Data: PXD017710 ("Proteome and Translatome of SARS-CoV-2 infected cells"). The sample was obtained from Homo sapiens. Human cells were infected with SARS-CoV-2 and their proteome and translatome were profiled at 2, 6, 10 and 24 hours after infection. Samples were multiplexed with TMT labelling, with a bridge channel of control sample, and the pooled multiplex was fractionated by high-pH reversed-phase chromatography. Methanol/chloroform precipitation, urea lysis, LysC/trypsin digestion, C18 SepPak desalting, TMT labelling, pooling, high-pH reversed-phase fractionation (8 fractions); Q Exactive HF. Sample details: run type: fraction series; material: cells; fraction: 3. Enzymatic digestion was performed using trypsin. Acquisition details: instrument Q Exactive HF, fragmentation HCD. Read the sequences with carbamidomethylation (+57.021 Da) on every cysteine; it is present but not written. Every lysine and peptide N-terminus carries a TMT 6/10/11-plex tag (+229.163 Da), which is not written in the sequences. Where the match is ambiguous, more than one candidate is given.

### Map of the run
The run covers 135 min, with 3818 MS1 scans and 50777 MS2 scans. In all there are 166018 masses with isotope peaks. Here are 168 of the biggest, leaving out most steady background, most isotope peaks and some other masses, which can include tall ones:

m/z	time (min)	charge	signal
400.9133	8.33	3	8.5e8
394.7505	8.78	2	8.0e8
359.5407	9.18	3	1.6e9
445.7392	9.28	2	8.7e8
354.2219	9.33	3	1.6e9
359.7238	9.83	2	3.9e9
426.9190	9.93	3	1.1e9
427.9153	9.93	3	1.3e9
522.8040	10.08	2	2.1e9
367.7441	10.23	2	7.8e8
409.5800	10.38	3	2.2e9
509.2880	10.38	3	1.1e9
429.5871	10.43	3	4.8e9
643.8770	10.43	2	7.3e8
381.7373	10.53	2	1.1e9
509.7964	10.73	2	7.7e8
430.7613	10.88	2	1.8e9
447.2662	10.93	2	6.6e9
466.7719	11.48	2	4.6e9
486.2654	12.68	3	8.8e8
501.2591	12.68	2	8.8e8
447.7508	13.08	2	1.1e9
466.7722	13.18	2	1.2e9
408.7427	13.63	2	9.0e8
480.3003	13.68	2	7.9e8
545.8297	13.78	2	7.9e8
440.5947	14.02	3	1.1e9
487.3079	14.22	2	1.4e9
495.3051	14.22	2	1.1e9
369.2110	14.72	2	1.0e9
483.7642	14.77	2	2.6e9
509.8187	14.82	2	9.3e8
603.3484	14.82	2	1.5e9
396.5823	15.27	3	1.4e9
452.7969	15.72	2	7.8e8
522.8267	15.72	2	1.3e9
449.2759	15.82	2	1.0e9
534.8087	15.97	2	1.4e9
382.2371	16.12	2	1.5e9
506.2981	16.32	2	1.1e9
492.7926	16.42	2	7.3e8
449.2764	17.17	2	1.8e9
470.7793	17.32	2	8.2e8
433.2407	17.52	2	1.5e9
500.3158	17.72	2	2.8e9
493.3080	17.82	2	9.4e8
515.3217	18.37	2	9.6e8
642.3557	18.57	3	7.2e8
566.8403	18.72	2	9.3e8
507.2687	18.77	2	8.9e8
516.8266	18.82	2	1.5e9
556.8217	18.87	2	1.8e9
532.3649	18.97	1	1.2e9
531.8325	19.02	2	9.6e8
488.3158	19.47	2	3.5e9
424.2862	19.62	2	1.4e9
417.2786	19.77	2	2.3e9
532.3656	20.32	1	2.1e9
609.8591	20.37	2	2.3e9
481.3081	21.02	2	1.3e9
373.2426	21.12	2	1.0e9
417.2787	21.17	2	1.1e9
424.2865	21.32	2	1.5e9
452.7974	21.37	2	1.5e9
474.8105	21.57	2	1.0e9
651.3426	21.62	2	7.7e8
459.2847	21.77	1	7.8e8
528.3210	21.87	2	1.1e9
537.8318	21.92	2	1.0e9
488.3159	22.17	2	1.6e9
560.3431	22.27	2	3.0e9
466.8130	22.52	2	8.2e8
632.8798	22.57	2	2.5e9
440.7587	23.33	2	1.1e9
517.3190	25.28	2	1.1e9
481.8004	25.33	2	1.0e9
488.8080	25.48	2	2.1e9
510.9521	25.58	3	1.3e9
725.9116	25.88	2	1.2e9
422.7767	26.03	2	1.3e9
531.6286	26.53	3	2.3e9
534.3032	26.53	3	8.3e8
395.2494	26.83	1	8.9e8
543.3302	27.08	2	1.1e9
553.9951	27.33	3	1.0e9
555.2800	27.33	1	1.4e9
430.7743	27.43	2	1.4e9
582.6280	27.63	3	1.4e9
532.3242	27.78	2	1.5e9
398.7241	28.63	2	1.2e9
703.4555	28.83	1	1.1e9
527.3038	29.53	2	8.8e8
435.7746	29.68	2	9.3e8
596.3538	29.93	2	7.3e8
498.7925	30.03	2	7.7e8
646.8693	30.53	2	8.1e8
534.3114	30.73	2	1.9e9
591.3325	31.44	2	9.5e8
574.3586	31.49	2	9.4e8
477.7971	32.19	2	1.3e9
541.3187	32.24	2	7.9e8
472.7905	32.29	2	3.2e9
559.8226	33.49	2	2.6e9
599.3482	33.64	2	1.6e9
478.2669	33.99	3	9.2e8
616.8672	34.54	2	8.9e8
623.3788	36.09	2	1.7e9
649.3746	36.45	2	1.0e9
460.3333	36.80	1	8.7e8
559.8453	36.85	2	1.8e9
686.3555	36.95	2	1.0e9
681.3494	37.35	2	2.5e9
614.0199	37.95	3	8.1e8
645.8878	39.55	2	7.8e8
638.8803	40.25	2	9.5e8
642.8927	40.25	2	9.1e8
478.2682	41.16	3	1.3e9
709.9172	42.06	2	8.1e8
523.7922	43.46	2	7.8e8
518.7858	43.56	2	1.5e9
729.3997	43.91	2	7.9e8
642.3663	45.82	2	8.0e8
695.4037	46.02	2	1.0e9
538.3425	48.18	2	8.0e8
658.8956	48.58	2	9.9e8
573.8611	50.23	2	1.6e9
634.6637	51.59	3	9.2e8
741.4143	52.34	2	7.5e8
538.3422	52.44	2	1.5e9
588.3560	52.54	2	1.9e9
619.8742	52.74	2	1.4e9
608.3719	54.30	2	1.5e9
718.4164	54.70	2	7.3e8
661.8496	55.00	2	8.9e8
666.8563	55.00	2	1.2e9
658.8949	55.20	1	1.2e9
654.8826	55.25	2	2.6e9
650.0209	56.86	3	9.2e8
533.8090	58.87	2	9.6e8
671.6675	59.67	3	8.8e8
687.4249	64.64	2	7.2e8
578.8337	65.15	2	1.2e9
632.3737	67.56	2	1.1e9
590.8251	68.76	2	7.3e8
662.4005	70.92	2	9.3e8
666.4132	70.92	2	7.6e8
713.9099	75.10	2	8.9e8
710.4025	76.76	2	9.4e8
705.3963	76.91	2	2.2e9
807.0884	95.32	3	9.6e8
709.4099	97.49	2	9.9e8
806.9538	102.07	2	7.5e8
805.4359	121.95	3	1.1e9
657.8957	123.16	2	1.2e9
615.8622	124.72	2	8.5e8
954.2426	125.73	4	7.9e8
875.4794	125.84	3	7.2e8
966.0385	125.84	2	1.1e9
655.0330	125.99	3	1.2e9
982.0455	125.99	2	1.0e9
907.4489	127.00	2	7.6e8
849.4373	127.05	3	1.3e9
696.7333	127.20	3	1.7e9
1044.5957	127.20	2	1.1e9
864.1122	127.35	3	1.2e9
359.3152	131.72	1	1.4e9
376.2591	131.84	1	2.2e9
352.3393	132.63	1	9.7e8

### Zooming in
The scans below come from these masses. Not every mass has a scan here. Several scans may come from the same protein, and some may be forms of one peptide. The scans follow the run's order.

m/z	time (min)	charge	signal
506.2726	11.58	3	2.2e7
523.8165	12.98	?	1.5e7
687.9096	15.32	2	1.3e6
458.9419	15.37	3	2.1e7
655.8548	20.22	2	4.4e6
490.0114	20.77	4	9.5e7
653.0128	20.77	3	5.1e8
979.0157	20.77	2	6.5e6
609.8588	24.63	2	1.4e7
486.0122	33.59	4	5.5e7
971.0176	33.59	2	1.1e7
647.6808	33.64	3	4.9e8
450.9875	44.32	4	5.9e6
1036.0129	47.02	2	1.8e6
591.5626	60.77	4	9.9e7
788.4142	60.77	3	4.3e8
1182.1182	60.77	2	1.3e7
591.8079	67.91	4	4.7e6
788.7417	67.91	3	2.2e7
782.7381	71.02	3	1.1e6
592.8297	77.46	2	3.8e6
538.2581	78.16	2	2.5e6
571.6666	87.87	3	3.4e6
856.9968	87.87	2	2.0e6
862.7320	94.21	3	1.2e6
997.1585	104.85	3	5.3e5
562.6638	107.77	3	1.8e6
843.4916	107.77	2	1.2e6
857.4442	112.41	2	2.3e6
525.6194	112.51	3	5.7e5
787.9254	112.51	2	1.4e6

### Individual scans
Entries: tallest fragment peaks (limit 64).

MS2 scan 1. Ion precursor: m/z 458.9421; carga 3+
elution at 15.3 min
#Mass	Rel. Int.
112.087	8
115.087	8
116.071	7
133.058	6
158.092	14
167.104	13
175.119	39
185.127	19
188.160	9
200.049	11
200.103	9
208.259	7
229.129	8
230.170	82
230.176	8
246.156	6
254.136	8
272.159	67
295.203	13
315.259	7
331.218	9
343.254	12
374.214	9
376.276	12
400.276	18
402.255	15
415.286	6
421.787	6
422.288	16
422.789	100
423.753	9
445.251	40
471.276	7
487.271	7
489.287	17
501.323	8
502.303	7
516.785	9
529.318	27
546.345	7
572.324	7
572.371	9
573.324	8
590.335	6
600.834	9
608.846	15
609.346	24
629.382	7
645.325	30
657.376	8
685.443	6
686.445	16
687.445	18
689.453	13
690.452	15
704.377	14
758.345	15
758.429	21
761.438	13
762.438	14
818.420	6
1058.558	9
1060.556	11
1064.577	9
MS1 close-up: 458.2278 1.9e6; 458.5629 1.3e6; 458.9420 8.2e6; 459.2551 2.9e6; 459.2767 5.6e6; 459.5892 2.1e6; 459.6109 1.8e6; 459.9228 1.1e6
Labelled peaks: 175.119 is y1 +R, 295.203 is y3++ +GK, 423.753 is y5++ +QE, 516.785 is y7++ +GE, 343.254 is b1 +L, 400.276 is b2 +G, 529.318 is b3 +E, 657.376 is b4 +Q, 158.092 is y1-NH3, 572.371 is y3-NH3, 315.259 is a1, 501.323 is a3, 629.382 is a4, 112.087 is imm R-NH3, 230.170 is tag ion
Hits:
- LGEQEGKR, near certain
Source protein: Importin subunit alpha-7 (KPNA6, O60684)
Likely interfering peptide: TASTNNIAQAR, 3+, precursor 459.25. Ions: 246.156 is y2, 374.214 is y3, 402.255 is b2, 445.251 is y4, 489.287 is b3, 590.335 is b4, 704.377 is b5, 818.420 is b6

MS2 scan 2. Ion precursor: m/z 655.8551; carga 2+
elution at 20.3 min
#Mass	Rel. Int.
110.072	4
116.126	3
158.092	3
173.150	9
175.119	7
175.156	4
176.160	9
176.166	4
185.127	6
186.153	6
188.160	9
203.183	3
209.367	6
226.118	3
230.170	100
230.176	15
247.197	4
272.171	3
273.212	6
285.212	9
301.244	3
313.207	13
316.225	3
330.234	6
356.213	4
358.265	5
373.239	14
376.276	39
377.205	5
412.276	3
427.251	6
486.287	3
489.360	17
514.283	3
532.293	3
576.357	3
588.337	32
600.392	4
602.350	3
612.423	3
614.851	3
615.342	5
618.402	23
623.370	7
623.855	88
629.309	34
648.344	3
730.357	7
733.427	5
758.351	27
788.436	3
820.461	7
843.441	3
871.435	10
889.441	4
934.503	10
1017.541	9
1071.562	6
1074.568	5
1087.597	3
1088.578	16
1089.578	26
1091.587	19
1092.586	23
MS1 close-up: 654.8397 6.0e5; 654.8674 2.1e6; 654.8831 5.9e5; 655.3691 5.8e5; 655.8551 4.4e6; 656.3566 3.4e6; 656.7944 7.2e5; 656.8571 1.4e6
Labelled peaks: 376.276 is y1 +K, 489.360 is y2 +I, 618.402 is y3 +E, 733.427 is y4 +D, 820.461 is y5 +S, 934.503 is y6 +N, 377.205 is b1 +M[Oxidation], 358.265 is y1-H2O, 600.392 is y3-H2O, 427.251 is b2-CH4SO, 514.283 is b3-CH4SO, 629.309 is b4-CH4SO, 758.351 is b5-CH4SO, 871.435 is b6-CH4SO, 623.855 is precursor-CH4SO++, 230.170 is tag ion
Hits:
- M[Oxidation]NSDEIK, near certain
Source protein: Large subunit GTPase 1 homolog (LSG1, Q9H089)

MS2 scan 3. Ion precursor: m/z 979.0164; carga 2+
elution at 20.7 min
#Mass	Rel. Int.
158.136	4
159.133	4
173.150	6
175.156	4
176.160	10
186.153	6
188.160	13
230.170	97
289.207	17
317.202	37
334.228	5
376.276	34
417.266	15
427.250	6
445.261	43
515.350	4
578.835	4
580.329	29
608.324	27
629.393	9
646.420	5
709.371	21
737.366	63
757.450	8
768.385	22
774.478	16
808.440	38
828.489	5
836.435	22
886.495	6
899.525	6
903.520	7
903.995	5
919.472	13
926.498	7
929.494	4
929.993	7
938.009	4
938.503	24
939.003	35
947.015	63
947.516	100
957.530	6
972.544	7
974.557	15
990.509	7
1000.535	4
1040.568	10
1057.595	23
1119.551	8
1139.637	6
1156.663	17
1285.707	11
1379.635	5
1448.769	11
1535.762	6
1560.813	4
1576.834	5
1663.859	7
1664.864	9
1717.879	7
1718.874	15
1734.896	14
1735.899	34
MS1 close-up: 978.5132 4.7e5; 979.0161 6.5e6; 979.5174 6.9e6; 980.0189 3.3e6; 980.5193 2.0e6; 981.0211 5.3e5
Labelled peaks: 376.276 is y1 +K, 646.420 is y3 +NR, 774.478 is y4 +Q, 903.520 is y5 +E, 974.557 is y6 +A, 317.202 is b1 +S, 445.261 is b2 +Q, 608.324 is b3 +Y, 737.366 is b4 +E, 836.435 is b5 +V, 515.350 is y2-NH3, 629.393 is y3-NH3, 757.450 is y4-NH3, 886.495 is y5-NH3, 957.530 is y6-NH3, 1057.595 is y7-CH4SO, 1156.663 is y8-CH4SO, 1285.707 is y9-CH4SO, 1448.769 is y10-CH4SO, 1576.834 is y11-CH4SO, 427.250 is b2-H2O, 919.472 is b6-CH4SO, 990.509 is b7-CH4SO, 1119.551 is b8-CH4SO, 289.207 is a1, 417.266 is a2, 580.329 is a3, 709.371 is a4, 808.440 is a5, 947.015 is precursor-CH4SO++, 230.170 is tag ion, 947.516 is precursor-CH4SO++ 13C
Hits:
- SQYEVM[Oxidation]AEQNRK, near certain
Source protein: Keratin, type I cytoskeletal 19 (KRT19, P08727) (or a close relative)

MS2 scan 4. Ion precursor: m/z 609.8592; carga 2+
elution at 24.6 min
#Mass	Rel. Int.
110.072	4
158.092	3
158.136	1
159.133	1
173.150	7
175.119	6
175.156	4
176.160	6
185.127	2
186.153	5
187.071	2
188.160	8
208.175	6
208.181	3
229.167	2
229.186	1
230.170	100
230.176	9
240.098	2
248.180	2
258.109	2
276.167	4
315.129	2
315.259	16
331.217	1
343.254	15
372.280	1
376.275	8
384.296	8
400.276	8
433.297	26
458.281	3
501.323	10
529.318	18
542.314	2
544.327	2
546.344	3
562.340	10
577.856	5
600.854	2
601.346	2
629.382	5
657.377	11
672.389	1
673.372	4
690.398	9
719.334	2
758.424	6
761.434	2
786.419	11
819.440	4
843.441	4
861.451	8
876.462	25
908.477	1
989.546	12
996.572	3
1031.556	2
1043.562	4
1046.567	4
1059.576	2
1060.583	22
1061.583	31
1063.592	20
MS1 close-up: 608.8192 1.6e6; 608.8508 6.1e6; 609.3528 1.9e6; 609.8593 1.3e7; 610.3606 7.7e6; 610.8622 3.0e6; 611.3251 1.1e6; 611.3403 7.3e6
Relative to scan 1, the neutral mass is about 156.10 Da lighter. The peaks in common include scan 1's b1, b2, b3 and b4.
Labelled peaks: 376.275 is y1 +K, 433.297 is y2 +G, 562.340 is y3 +E, 690.398 is y4 +Q, 819.440 is y5 +E, 876.462 is y6 +G, 343.254 is b1 +L, 400.276 is b2 +G, 529.318 is b3 +E, 657.377 is b4 +Q, 786.419 is b5 +E, 843.441 is b6 +G, 544.327 is y3-H2O, 672.389 is y4-H2O, 673.372 is y4-NH3, 315.259 is a1, 372.280 is a2, 501.323 is a3, 629.382 is a4, 758.424 is a5, 600.854 is precursor-H2O++, 601.346 is precursor-NH3++, 315.129 is internal-GEQ, 230.170 is tag ion
Hits:
- LGEQEGK, near certain
Source protein: Importin subunit alpha-7 (KPNA6, O60684)

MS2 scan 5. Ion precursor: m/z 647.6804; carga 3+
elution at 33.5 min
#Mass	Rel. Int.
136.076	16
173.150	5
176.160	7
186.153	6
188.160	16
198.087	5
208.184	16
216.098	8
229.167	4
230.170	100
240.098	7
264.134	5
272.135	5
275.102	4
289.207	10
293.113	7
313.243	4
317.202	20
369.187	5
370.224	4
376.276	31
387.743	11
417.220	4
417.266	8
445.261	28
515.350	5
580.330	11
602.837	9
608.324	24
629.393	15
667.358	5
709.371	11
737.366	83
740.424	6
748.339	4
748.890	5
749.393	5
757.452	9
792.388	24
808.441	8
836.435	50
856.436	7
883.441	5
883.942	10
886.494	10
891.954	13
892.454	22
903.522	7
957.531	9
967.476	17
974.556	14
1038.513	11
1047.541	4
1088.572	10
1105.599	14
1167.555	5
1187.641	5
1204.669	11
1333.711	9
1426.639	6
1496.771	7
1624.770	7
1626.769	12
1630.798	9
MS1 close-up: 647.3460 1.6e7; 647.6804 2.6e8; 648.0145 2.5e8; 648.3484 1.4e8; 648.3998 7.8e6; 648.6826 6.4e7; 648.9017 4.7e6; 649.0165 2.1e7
Relative to scan 3, the neutral mass is about 16.00 Da lighter. The peaks in common include that scan's b1, b2, b3, b4, b5, y1, y5 and y6.
Labelled peaks: 376.276 is y1 +K, 387.743 is y4++ +QNR, 903.522 is y5 +E, 974.556 is y6 +A, 1105.599 is y7 +M, 1204.669 is y8 +V, 602.837 is y8++, 1333.711 is y9 +E, 667.358 is y9++, 1496.771 is y10 +Y, 748.890 is y10++, 317.202 is b1 +S, 445.261 is b2 +Q, 608.324 is b3 +Y, 737.366 is b4 +E, 836.435 is b5 +V, 967.476 is b6 +M, 1038.513 is b7 +A, 1167.555 is b8 +E, 515.350 is y2-NH3, 629.393 is y3-NH3, 757.452 is y4-NH3, 886.494 is y5-NH3, 957.531 is y6-NH3, 1088.572 is y7-NH3, 1187.641 is y8-NH3, 289.207 is a1, 417.266 is a2, 580.330 is a3, 709.371 is a4, 808.441 is a5, 275.102 is internal-YE-H2O, 293.113 is internal-YE, 136.076 is imm Y, 230.170 is tag ion, 749.393 is y10++ 13C
Hits:
- SQYEVMAEQNRK, near certain
Source protein: Keratin, type I cytoskeletal 19 (KRT19, P08727) (or a close relative)

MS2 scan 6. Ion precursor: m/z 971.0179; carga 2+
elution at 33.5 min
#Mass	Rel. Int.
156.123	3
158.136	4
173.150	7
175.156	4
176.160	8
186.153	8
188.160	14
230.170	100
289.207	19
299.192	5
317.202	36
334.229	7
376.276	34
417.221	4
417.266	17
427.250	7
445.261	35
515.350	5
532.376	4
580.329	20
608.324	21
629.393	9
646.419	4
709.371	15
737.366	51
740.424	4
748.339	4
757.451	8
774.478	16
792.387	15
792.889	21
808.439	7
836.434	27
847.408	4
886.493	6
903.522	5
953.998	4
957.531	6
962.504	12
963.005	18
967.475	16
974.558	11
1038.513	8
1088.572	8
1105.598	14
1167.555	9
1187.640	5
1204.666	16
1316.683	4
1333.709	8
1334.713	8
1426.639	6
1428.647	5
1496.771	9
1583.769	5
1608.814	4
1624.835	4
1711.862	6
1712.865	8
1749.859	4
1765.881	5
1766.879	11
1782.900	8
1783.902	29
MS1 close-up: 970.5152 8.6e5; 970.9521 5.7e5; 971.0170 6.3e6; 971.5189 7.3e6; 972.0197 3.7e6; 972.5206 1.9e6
The same neutral mass as scan 5, in a different charge state and at about the same time. Recurring here: that scan's b8, y1, y5, y6, y7, y8, y9 and y10.
Labelled peaks: 376.276 is y1 +K, 532.376 is y2 +R, 646.419 is y3 +N, 774.478 is y4 +Q, 903.522 is y5 +E, 974.558 is y6 +A, 1105.598 is y7 +M, 1204.666 is y8 +V, 1333.709 is y9 +E, 1496.771 is y10 +Y, 1624.835 is y11 +Q, 317.202 is b1 +S, 445.261 is b2 +Q, 608.324 is b3 +Y, 737.366 is b4 +E, 836.434 is b5 +V, 967.475 is b6 +M, 1038.513 is b7 +A, 1167.555 is b8 +E, 515.350 is y2-NH3, 629.393 is y3-NH3, 757.451 is y4-NH3, 886.493 is y5-NH3, 957.531 is y6-NH3, 1088.572 is y7-NH3, 1187.640 is y8-NH3, 1316.683 is y9-NH3, 427.250 is b2-H2O, 289.207 is a1, 417.266 is a2, 580.329 is a3, 709.371 is a4, 808.439 is a5, 962.504 is precursor-NH3++, 230.170 is tag ion, 963.005 is precursor-NH3++ 13C, 1334.713 is y9 13C
Hits:
- SQYEVMAEQNRK, near certain
Source protein: Keratin, type I cytoskeletal 19 (KRT19, P08727) (or a close relative)

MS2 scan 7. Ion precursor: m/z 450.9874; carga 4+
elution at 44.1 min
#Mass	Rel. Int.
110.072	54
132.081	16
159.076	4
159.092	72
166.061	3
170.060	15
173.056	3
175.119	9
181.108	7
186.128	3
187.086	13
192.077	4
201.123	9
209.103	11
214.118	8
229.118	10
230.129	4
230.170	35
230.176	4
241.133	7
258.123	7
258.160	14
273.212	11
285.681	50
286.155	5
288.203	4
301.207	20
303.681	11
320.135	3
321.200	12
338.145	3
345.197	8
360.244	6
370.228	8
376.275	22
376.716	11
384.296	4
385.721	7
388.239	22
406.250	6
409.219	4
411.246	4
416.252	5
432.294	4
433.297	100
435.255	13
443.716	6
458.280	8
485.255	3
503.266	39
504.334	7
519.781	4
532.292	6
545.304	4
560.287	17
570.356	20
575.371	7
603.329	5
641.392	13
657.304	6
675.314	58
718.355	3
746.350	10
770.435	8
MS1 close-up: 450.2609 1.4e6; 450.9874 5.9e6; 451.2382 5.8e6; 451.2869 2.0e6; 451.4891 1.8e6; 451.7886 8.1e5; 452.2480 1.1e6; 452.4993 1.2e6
Labelled peaks: no ion series assigned
Hits: no peptide assigned

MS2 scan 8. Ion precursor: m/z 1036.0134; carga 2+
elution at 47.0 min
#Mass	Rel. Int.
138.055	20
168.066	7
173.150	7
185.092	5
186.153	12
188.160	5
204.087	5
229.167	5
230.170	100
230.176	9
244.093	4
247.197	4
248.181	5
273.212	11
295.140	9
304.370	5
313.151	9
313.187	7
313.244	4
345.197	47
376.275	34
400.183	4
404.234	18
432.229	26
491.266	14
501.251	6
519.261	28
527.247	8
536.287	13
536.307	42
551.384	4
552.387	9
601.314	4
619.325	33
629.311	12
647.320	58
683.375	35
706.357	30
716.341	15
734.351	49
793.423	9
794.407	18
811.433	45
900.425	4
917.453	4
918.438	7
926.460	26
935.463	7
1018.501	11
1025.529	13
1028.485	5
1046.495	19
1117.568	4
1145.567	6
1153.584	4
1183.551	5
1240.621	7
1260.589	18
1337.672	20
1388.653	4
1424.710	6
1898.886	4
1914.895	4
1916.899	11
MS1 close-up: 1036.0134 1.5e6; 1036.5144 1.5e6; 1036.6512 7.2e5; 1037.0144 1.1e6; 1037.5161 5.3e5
Labelled peaks: 376.275 is y1 +K, 536.307 is y2 +C, 683.375 is y3 +F, 811.433 is y4 +Q, 926.460 is y5 +D, 1025.529 is y6 +V, 1153.584 is y7 +Q, 1240.621 is y8 +S, 1337.672 is y9 +P, 1424.710 is y10 +S, 345.197 is b1 +D, 432.229 is b2 +S, 519.261 is b3 +S, 647.320 is b4 +Q, 734.351 is b5 +S, 918.438 is b7 +PS, 1046.495 is b8 +Q, 1145.567 is b9 +V, 1260.589 is b10 +D, 1388.653 is b11 +Q, 793.423 is y4-H2O, 794.407 is y4-NH3, 501.251 is b3-H2O, 629.311 is b4-H2O, 716.341 is b5-H2O, 900.425 is b7-H2O, 1028.485 is b8-H2O, 404.234 is a2, 491.266 is a3, 619.325 is a4, 706.357 is a5, 1018.501 is a8, 1117.568 is a9, 185.092 is internal-SP, 244.093 is internal-DQ, 295.140 is internal-QSP-H2O, 313.151 is internal-QSP, 400.183 is internal-SQSP, 527.247 is internal-PSQVD, 230.170 is tag ion
Hits:
- DSSQSPSQVDQFCK, near certain
Source protein: Ras-related protein Rab-32 (RAB32, Q13637)

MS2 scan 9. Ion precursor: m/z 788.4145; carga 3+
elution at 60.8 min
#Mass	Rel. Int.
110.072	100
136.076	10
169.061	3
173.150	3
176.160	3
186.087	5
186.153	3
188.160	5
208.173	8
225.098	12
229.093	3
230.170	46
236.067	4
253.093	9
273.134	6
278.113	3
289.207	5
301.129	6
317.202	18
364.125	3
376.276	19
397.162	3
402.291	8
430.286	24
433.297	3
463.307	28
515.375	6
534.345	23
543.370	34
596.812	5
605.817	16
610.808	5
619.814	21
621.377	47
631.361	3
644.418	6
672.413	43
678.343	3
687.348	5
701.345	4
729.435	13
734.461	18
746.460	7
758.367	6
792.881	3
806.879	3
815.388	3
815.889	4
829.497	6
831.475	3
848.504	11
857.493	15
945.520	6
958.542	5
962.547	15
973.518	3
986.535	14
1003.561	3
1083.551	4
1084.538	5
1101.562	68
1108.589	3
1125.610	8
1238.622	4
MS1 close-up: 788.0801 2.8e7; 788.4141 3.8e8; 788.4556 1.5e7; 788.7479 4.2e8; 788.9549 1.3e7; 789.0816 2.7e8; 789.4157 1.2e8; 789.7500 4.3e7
Labelled peaks: 376.276 is y1 +K, 463.307 is y2 +S, 534.345 is y3 +A, 621.377 is y4 +S, 734.461 is y5 +L, 848.504 is y6 +N, 962.547 is y7 +N, 1125.610 is y8 +Y, 317.202 is b1 +S, 430.286 is b2 +L, 543.370 is b3 +L, 672.413 is b4 +E, 729.435 is b5 +G, 857.493 is b6 +Q, 986.535 is b7 +E, 1101.562 is b8 +D, 1238.622 is b9 +H, 619.814 is b9++, 701.345 is b10++ +Y, 758.367 is b11++ +N, 815.388 is b12++ +N, 831.475 is y6-NH3, 945.520 is y7-NH3, 1108.589 is y8-NH3, 1083.551 is b8-H2O, 1084.538 is b8-NH3, 610.808 is b9-H2O++, 806.879 is b12-NH3++, 289.207 is a1, 402.291 is a2, 515.375 is a3, 644.418 is a4, 829.497 is a6, 958.542 is a7, 186.087 is internal-GQ, 225.098 is internal-DH-CO, 229.093 is internal-NN, 253.093 is internal-DH, 273.134 is internal-HY-CO, 278.113 is internal-YN, 301.129 is internal-HY, 110.072 is imm H, 136.076 is imm Y, 230.170 is tag ion, 815.889 is b12++ 13C
Hits:
- SLLEGQEDHYNNLSASK, near certain
Source protein: Keratin, type I cytoskeletal 19 (KRT19, P08727) (or a close relative)

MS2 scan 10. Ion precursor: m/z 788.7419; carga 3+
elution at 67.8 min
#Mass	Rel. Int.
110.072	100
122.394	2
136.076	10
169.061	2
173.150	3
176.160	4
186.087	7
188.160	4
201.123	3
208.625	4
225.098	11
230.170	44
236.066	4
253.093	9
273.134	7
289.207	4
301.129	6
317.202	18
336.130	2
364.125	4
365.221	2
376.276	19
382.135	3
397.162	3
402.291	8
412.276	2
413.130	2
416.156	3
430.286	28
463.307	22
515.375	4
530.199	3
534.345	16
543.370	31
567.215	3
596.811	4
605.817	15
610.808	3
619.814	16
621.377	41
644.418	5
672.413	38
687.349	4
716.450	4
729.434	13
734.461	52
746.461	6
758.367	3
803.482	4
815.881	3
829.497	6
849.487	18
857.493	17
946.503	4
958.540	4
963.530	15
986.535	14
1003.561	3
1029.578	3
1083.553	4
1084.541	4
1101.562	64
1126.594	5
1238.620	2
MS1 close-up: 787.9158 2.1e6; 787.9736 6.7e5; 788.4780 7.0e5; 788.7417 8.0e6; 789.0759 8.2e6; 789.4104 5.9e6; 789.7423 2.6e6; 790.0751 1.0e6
Compared with scan 9, the neutral mass is about 0.98 Da heavier. The peaks in common include that scan's b9, b9++, b11++, y1, y2, y3, y4 and y5. Moved by the same mass, divided by the ion's charge: that scan's b12++ to 815.881, y6 to 849.487, y7 to 963.530, y8 to 1126.594.
Labelled peaks: 376.276 is y1 +K, 463.307 is y2 +S, 534.345 is y3 +A, 621.377 is y4 +S, 734.461 is y5 +L, 849.487 is y6 +N[Deamidated], 963.530 is y7 +N, 1126.594 is y8 +Y, 317.202 is b1 +S, 430.286 is b2 +L, 543.370 is b3 +L, 672.413 is b4 +E, 729.434 is b5 +G, 857.493 is b6 +Q, 986.535 is b7 +E, 1101.562 is b8 +D, 1238.620 is b9 +H, 619.814 is b9++, 758.367 is b11++ +YN, 815.881 is b12++ +N[Deamidated], 716.450 is y5-H2O, 946.503 is y7-NH3, 412.276 is b2-H2O, 1083.553 is b8-H2O, 1084.541 is b8-NH3, 610.808 is b9-H2O++, 289.207 is a1, 402.291 is a2, 515.375 is a3, 644.418 is a4, 829.497 is a6, 958.540 is a7, 186.087 is internal-GQ, 201.123 is internal-LS, 225.098 is internal-DH-CO, 253.093 is internal-DH, 273.134 is internal-HY-CO, 301.129 is internal-HY, 364.125 is internal-EDH-H2O, 382.135 is internal-EDH, 416.156 is internal-DHY, 530.199 is internal-DHYN, 110.072 is imm H, 136.076 is imm Y, 230.170 is tag ion
Hits:
- SLLEGQEDHYNN[Deamidated]LSASK, near certain
Source protein: Keratin, type I cytoskeletal 19 (KRT19, P08727) (or a close relative)

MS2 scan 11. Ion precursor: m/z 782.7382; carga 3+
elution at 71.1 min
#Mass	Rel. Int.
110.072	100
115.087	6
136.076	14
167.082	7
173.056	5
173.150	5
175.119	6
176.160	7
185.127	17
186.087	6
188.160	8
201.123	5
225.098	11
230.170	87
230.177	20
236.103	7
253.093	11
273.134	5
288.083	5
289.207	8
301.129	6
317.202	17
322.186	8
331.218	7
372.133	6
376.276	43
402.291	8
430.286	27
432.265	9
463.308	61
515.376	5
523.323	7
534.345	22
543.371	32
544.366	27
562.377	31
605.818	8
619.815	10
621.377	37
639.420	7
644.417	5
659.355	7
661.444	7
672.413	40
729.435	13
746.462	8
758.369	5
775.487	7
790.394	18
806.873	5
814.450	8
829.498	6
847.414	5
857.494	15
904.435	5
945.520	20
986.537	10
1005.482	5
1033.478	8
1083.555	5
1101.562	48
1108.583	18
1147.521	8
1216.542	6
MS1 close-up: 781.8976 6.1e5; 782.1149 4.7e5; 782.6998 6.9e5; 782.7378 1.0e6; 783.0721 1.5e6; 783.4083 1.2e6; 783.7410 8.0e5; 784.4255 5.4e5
Against scan 9, this peptide measures about 17.03 Da lighter. Recurring here: scan 9's b7, b8, b9++, b11++, y1, y2, y3 and y4. Moved by the same mass, divided by the ion's charge: that scan's b12++ to 806.873, y7 to 945.520, y8 to 1108.583.
Labelled peaks: 376.276 is y1 +K, 463.308 is y2 +S, 534.345 is y3 +A, 621.377 is y4 +S, 945.520 is y7 +NN[Ammonia-loss]L, 1108.583 is y8 +Y, 317.202 is b1 +S, 430.286 is b2 +L, 543.371 is b3 +L, 672.413 is b4 +E, 729.435 is b5 +G, 857.494 is b6 +Q, 986.537 is b7 +E, 1101.562 is b8 +D, 619.815 is b9++ +H, 758.369 is b11++ +YN, 806.873 is b12++ +N[Ammonia-loss], 814.450 is y6-NH3, 1083.555 is b8-H2O, 289.207 is a1, 402.291 is a2, 515.376 is a3, 644.417 is a4, 829.498 is a6, 186.087 is internal-GQ, 201.123 is internal-LS, 225.098 is internal-DH-CO, 253.093 is internal-DH, 273.134 is internal-HY-CO, 301.129 is internal-HY, 110.072 is imm H, 136.076 is imm Y, 230.170 is tag ion
Hits:
- SLLEGQEDHYNN[Ammonia-loss]LSASK, likely
Source protein: Keratin, type I cytoskeletal 19 (KRT19, P08727) (or a close relative), if the peptide is right

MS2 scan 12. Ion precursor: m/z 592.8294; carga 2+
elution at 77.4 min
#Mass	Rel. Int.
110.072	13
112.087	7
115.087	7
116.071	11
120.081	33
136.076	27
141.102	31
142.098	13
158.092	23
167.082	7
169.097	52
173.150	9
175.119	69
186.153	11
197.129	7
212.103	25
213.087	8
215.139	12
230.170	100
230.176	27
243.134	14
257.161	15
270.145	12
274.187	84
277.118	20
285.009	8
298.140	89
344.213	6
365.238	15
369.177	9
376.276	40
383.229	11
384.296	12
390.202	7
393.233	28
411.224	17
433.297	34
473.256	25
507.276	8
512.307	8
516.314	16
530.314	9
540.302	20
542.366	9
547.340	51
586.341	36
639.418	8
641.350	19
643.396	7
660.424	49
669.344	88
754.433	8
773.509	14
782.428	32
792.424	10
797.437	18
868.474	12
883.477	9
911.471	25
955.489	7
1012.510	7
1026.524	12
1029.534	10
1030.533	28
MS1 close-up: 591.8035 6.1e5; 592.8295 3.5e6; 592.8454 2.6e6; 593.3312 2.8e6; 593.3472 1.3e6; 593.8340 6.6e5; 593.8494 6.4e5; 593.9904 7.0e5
Labelled peaks: 175.119 is y1 +R, 274.187 is y2 +V, 516.314 is y4 +LE, 792.424 is y6 +FE, 393.233 is b1 +Y, 540.302 is b2 +F, 669.344 is b3 +E, 782.428 is b4 +L, 911.471 is b5 +E, 158.092 is y1-NH3, 257.161 is y2-NH3, 365.238 is a1, 512.307 is a2, 641.350 is a3, 754.433 is a4, 883.477 is a5, 390.202 is internal-FEL, 112.087 is imm R-NH3, 120.081 is imm F, 136.076 is imm Y, 230.170 is tag ion
Hits:
- YFELEVR, near certain
Source protein: Protein scribble homolog (SCRIB, Q14160)

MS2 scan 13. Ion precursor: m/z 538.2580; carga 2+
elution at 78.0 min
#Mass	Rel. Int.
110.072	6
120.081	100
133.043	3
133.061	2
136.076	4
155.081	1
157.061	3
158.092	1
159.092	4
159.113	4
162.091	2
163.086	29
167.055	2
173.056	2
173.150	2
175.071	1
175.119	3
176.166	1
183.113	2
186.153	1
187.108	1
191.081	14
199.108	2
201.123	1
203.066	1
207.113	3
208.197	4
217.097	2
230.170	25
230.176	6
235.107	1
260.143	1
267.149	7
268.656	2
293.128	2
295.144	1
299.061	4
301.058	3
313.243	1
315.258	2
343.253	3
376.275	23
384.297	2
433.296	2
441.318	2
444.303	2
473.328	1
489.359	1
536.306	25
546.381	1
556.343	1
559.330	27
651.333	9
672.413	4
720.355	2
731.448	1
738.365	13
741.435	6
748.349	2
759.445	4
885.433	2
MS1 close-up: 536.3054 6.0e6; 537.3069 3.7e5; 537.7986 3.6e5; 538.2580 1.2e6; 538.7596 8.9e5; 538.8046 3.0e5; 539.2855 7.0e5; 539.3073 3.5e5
Labelled peaks: no ion series assigned
Hits: unassigned

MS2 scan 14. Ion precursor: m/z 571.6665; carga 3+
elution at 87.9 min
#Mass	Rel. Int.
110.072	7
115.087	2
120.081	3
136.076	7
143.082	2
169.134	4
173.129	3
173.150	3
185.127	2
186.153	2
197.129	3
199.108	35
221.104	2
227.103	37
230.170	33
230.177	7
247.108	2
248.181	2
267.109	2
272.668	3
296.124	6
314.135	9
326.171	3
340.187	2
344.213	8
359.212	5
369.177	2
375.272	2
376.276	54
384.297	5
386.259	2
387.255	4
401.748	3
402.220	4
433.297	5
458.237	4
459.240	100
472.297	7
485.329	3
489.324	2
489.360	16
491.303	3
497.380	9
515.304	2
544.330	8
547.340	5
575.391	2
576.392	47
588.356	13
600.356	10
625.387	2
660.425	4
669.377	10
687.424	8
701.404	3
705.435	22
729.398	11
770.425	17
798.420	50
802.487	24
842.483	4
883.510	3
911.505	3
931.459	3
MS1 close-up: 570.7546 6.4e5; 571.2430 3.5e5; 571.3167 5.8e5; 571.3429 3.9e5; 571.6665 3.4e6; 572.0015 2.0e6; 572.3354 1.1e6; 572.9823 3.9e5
Labelled peaks: 376.276 is y1 +K, 489.360 is y2 +I, 576.392 is y3 +S, 705.435 is y4 +E, 802.487 is y5 +P, 401.748 is y5++, 344.213 is b1 +N, 459.240 is b2 +D, 669.377 is b4 +IP, 798.420 is b5 +E, 911.505 is b6 +I, 687.424 is y4-H2O, 544.330 is a3, 770.425 is a5, 883.510 is a6, 199.108 is internal-PE-CO, 227.103 is internal-PE, 296.124 is internal-PES-H2O, 314.135 is internal-PES, 326.171 is internal-DIP, 340.187 is internal-IPE, 230.170 is tag ion
Hits:
- NDIPEIPESIK, near certain
Source protein: Protein scribble homolog (SCRIB, Q14160)
Likely interfering peptide: ELQELVQYPVEHPDK, 4+, precursor 571.32. Ions: 472.297 is b2, 491.303 is y2, 588.356 is y3, 600.356 is b3, 729.398 is b4, 842.483 is b5

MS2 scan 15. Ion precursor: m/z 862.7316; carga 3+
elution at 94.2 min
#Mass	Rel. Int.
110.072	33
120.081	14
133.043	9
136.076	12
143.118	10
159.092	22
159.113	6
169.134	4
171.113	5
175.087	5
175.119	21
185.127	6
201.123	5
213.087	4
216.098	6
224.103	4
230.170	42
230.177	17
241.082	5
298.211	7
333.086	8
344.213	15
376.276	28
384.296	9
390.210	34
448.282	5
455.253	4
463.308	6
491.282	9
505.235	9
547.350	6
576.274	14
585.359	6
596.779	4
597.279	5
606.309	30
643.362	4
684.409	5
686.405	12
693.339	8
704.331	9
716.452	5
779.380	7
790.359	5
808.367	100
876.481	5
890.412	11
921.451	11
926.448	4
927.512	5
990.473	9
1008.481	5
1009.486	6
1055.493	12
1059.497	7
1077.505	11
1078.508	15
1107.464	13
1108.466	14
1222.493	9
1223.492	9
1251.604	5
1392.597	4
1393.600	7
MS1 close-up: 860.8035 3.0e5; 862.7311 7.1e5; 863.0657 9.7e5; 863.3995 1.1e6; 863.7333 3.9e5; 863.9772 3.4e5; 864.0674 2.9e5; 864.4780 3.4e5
Labelled peaks: 175.119 is y1 +R, 390.210 is y3 +SQ, 505.235 is y4 +D, 576.274 is y5 +A, 704.331 is y6 +Q, 890.412 is y7 +W, 1107.464 is y9 +GC, 1222.493 is y10 +D, 1392.597 is y12 +GI, 344.213 is b1 +N, 491.282 is b2 +F, 606.309 is b3 +D, 693.339 is b4 +S, 808.367 is b5 +D, 921.451 is b6 +I, 1008.481 is b7 +S, 1251.604 is b10 +SVG, 790.359 is b5-H2O, 990.473 is b7-H2O, 1077.505 is b8-H2O, 143.118 is internal-GI-CO, 171.113 is internal-GI, 201.123 is internal-IS, 216.098 is internal-SQ, 333.086 is internal-DGC, 120.081 is imm F, 133.043 is imm C(cam), 159.092 is imm W, 230.170 is tag ion, 1009.486 is b7 13C, 1078.508 is b8-H2O 13C, 1108.466 is y9 13C, 1223.492 is y10 13C, 1393.600 is y12 13C
Hits:
- NFDSDISSVGIDGCWQADSQR, near certain
Source protein: E3 ubiquitin-protein transferase RMND5A (RMND5A, Q9H871)

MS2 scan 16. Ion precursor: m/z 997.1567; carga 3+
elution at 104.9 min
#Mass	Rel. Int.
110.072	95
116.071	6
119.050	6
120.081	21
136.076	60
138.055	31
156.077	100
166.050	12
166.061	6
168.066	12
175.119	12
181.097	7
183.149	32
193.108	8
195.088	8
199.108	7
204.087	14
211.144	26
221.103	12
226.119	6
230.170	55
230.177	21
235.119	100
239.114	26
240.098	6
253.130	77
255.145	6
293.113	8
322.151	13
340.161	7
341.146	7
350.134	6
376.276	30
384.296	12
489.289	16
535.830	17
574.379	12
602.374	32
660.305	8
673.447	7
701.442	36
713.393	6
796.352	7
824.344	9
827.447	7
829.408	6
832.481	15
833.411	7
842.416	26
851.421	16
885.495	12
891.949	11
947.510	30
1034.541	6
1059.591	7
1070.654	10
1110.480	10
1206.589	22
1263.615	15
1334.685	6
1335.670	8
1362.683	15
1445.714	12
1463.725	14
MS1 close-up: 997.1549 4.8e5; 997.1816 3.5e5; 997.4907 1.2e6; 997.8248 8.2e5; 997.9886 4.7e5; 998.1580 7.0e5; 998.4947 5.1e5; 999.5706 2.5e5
Labelled peaks: no ion series assigned
Hits: none found

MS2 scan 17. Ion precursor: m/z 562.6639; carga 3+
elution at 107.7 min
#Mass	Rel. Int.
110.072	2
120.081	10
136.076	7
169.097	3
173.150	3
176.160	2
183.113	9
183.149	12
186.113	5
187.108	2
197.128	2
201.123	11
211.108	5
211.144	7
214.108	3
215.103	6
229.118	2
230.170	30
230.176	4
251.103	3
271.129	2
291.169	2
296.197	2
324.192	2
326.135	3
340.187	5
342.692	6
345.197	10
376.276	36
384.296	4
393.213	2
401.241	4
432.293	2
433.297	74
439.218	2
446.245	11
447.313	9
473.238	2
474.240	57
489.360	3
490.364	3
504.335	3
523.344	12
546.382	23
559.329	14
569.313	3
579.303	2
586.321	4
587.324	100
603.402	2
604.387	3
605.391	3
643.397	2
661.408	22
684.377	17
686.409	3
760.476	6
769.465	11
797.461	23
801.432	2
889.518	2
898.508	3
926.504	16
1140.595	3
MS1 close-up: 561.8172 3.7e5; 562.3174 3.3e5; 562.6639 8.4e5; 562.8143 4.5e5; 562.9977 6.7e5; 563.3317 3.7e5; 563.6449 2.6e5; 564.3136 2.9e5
Labelled peaks: 376.276 is y1 +K, 433.297 is y2 +G, 546.382 is y3 +L, 661.408 is y4 +D, 760.476 is y5 +V, 889.518 is y6 +E, 345.197 is b1 +D, 474.240 is b2 +E, 587.324 is b3 +L, 684.377 is b4 +P, 797.461 is b5 +I, 926.504 is b6 +E, 1140.595 is b8 +VD, 643.397 is y4-H2O, 569.313 is b3-H2O, 446.245 is a2, 559.329 is a3, 769.465 is a5, 898.508 is a6, 183.149 is internal-LP-CO, 187.108 is internal-VD-CO, 201.123 is internal-EV-CO, 211.108 is internal-EV-H2O, 211.144 is internal-LP, 215.103 is internal-VD, 229.118 is internal-EV, 340.187 is internal-ELP, 230.170 is tag ion
Hits:
- DELPIEVDLGK, near certain
Source protein: E3 ubiquitin-protein transferase RMND5A (RMND5A, Q9H871)

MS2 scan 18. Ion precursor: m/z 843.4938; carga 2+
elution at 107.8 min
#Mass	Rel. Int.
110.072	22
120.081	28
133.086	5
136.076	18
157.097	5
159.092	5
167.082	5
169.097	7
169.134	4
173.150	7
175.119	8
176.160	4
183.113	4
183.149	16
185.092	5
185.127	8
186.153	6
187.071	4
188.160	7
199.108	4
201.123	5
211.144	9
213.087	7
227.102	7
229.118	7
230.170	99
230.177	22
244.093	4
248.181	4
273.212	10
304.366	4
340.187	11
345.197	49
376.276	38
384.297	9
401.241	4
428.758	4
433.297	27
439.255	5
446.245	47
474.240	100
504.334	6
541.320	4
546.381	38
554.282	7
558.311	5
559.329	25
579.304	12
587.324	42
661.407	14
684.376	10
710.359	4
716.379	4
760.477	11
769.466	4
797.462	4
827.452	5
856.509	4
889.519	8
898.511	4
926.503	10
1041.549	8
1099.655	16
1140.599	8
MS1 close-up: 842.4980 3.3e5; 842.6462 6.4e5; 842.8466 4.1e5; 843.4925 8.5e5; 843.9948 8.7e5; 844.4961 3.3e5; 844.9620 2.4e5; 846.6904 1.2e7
The same neutral mass as scan 17, at another charge and at about the same time. Recurring here: scan 17's b6, b8, y1, y2, y3, y4, y5 and y6.
Labelled peaks: 376.276 is y1 +K, 433.297 is y2 +G, 546.381 is y3 +L, 661.407 is y4 +D, 760.477 is y5 +V, 889.519 is y6 +E, 1099.655 is y8 +PI, 345.197 is b1 +D, 474.240 is b2 +E, 587.324 is b3 +L, 684.376 is b4 +P, 797.462 is b5 +I, 926.503 is b6 +E, 1140.599 is b8 +VD, 446.245 is a2, 559.329 is a3, 769.466 is a5, 898.511 is a6, 183.149 is internal-LP-CO, 201.123 is internal-EV-CO, 211.144 is internal-LP, 229.118 is internal-EV, 340.187 is internal-ELP, 439.255 is internal-PIEV, 554.282 is internal-PIEVD, 230.170 is tag ion
Hits:
- DELPIEVDLGK, near certain
Source protein: E3 ubiquitin-protein transferase RMND5A (RMND5A, Q9H871)

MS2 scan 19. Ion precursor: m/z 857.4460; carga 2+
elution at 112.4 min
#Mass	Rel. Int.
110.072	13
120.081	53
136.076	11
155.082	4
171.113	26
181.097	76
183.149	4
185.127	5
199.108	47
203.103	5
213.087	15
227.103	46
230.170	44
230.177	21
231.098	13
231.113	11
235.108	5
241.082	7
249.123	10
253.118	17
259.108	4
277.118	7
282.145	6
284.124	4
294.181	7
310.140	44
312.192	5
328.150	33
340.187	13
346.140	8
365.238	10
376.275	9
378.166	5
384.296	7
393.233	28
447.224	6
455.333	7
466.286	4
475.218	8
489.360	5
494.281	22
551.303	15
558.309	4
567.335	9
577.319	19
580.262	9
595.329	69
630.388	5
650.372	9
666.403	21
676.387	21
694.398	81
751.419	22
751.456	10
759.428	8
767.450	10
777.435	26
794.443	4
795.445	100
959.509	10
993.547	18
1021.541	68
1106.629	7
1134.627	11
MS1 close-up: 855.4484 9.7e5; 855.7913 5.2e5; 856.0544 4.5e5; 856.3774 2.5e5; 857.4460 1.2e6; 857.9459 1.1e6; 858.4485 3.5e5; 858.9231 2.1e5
Labelled peaks: 253.118 is y2 +FS, 580.262 is y5 +PTE, 393.233 is b1 +Y, 494.281 is b2 +T, 595.329 is b3 +T, 694.398 is b4 +V, 795.445 is b5 +T, 1021.541 is b7 +PE, 1134.627 is b8 +L, 235.108 is y2-H2O, 577.319 is b3-H2O, 676.387 is b4-H2O, 777.435 is b5-H2O, 365.238 is a1, 466.286 is a2, 567.335 is a3, 666.403 is a4, 767.450 is a5, 993.547 is a7, 1106.629 is a8, 171.113 is internal-TP-CO, 181.097 is internal-TP-H2O, 199.108 is internal-TP, 203.103 is internal-TT, 213.087 is internal-TE-H2O, 227.103 is internal-PE, 231.098 is internal-TE, 249.123 is internal-EF-CO, 259.108 is internal-EF-H2O, 277.118 is internal-EF, 294.181 is internal-LPT-H2O, 310.140 is internal-TPE-H2O, 312.192 is internal-LPT, 328.150 is internal-TPE, 340.187 is internal-PEL, 378.166 is internal-TEF, 475.218 is internal-PTEF, 120.081 is imm F, 136.076 is imm Y, 230.170 is tag ion
Hits:
- YTTVTPELPTEFS, near certain
Source protein: Transmembrane protein 135 (TMEM135, Q86UB9)

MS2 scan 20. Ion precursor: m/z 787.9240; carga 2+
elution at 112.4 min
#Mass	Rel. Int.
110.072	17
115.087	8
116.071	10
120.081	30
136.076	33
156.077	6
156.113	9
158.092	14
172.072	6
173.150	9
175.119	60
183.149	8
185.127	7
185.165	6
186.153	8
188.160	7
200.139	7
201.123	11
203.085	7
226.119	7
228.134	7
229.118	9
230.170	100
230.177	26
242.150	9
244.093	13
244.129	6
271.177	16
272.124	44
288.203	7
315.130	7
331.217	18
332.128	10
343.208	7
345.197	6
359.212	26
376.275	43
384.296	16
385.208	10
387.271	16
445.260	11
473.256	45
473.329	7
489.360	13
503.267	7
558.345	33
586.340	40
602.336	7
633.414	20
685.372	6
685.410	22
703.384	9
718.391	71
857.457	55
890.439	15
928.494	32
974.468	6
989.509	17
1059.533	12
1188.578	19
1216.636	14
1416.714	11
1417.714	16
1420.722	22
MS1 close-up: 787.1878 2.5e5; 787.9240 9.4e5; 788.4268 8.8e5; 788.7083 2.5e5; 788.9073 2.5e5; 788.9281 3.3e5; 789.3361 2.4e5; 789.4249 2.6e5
Labelled peaks: 175.119 is y1 +R, 288.203 is y2 +L, 387.271 is y3 +V, 718.391 is y6 +AME, 890.439 is y8 +GD, 989.509 is y9 +V, 1216.636 is y11 +NI, 359.212 is b1 +E, 473.256 is b2 +N, 586.340 is b3 +I, 685.410 is b4 +V, 857.457 is b6 +GD, 928.494 is b7 +A, 1059.533 is b8 +M, 1188.578 is b9 +E, 158.092 is y1-NH3, 271.177 is y2-NH3, 331.217 is a1, 445.260 is a2, 558.345 is a3, 200.139 is internal-NI-CO, 201.123 is internal-EV-CO, 203.085 is internal-AM, 228.134 is internal-NI, 229.118 is internal-EV, 244.093 is internal-GDA, 272.124 is internal-VGD, 332.128 is internal-AME, 385.208 is internal-IVGD, 230.170 is tag ion
Hits:
- ENIVGDAMEVLR, near certain
Source protein: Probable E3 ubiquitin-protein ligase HERC4 (HERC4, Q5GLZ8)

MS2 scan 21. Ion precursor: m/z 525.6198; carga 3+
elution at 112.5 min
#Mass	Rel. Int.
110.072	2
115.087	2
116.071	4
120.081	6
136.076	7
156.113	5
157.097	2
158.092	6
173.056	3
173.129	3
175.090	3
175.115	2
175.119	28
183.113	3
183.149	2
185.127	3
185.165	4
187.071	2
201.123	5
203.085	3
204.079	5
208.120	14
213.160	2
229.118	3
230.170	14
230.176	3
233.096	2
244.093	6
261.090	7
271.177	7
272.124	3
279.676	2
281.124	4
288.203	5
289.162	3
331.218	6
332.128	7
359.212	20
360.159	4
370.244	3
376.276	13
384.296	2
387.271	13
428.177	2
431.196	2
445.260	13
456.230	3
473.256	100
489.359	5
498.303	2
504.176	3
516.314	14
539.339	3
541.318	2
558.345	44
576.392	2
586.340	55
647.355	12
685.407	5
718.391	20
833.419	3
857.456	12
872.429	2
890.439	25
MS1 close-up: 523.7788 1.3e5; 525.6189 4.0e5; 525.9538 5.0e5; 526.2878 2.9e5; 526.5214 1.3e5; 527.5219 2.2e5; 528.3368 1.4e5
Same neutral mass as scan 20, at another charge and at about the same time. Shared peaks include scan 20's b3, b4, b6, y1, y2, y3, y6 and y8.
Labelled peaks: 175.119 is y1 +R, 288.203 is y2 +L, 387.271 is y3 +V, 516.314 is y4 +E, 647.355 is y5 +M, 718.391 is y6 +A, 833.419 is y7 +D, 890.439 is y8 +G, 359.212 is b1 +E, 473.256 is b2 +N, 586.340 is b3 +I, 685.407 is b4 +V, 857.456 is b6 +GD, 158.092 is y1-NH3, 271.177 is y2-NH3, 370.244 is y3-NH3, 498.303 is y4-H2O, 872.429 is y8-H2O, 456.230 is b2-NH3, 331.218 is a1, 445.260 is a2, 558.345 is a3, 157.097 is internal-VG, 173.056 is internal-GD, 175.090 is internal-AM-CO, 185.165 is internal-IV-CO, 187.071 is internal-DA, 201.123 is internal-EV-CO, 203.085 is internal-AM, 213.160 is internal-IV, 229.118 is internal-EV, 233.096 is internal-ME-CO, 244.093 is internal-GDA, 261.090 is internal-ME, 272.124 is internal-VGD, 332.128 is internal-AME, 360.159 is internal-MEV, 431.196 is internal-AMEV, 230.170 is tag ion
Hits:
- ENIVGDAMEVLR, near certain
Source protein: Probable E3 ubiquitin-protein ligase HERC4 (HERC4, Q5GLZ8)

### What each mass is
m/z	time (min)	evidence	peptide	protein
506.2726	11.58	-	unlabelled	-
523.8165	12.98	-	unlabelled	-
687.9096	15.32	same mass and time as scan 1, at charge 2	LGEQEGKR	KPNA6
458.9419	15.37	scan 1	LGEQEGKR	KPNA6
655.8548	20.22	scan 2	M[Oxidation]NSDEIK	LSG1
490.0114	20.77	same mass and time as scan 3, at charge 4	SQYEVM[Oxidation]AEQNRK	KRT19 (or a close relative)
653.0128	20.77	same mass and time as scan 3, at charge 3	SQYEVM[Oxidation]AEQNRK	KRT19 (or a close relative)
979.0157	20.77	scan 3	SQYEVM[Oxidation]AEQNRK	KRT19 (or a close relative)
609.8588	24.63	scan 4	LGEQEGK	KPNA6
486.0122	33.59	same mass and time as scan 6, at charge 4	SQYEVMAEQNRK	KRT19 (or a close relative)
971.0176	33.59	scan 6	SQYEVMAEQNRK	KRT19 (or a close relative)
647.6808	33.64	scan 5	SQYEVMAEQNRK	KRT19 (or a close relative)
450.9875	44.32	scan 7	unlabelled	-
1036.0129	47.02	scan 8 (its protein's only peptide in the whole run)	DSSQSPSQVDQFCK	RAB32 (rests on one peptide)
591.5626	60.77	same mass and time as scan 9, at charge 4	SLLEGQEDHYNNLSASK	KRT19 (or a close relative)
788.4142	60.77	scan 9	SLLEGQEDHYNNLSASK	KRT19 (or a close relative)
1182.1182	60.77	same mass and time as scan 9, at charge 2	SLLEGQEDHYNNLSASK	KRT19 (or a close relative)
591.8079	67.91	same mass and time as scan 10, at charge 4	SLLEGQEDHYNN[Deamidated]LSASK	KRT19 (or a close relative)
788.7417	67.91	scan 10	SLLEGQEDHYNN[Deamidated]LSASK	KRT19 (or a close relative)
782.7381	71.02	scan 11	SLLEGQEDHYNN[Ammonia-loss]LSASK (uncertain)	KRT19 (or a close relative), if the peptide is right
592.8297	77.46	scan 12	YFELEVR	SCRIB
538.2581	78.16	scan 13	unlabelled	-
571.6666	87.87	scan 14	NDIPEIPESIK	SCRIB
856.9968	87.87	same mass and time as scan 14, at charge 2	NDIPEIPESIK	SCRIB
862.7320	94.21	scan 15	NFDSDISSVGIDGCWQADSQR	RMND5A
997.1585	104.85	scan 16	unlabelled	-
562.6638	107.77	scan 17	DELPIEVDLGK	RMND5A
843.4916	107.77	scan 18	DELPIEVDLGK	RMND5A
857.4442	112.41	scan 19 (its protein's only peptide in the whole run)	YTTVTPELPTEFS	TMEM135 (rests on one peptide)
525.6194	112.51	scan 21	ENIVGDAMEVLR	HERC4
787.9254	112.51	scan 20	ENIVGDAMEVLR	HERC4

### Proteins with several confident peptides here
- Scans 1 and 4: 2 peptides of Importin subunit alpha-7 (KPNA6, O60684). These scans cover residues 451-458 of its 536 residues.
- Scans 3, 5, 6, 9 and 10: 2 peptides of Keratin, type I cytoskeletal 19 (KRT19, P08727). These scans cover residues 254-265 and 382-398 of its 400 residues. Scan 11 may belong here too.
- Scans 12 and 14: 2 peptides of Protein scribble homolog (SCRIB, Q14160). These scans cover residues 92-102 and 1360-1366 of its 1655 residues.
- Scans 15, 17 and 18: 2 peptides of E3 ubiquitin-protein transferase RMND5A (RMND5A, Q9H871). These scans cover residues 96-116 and 316-326 of its 391 residues.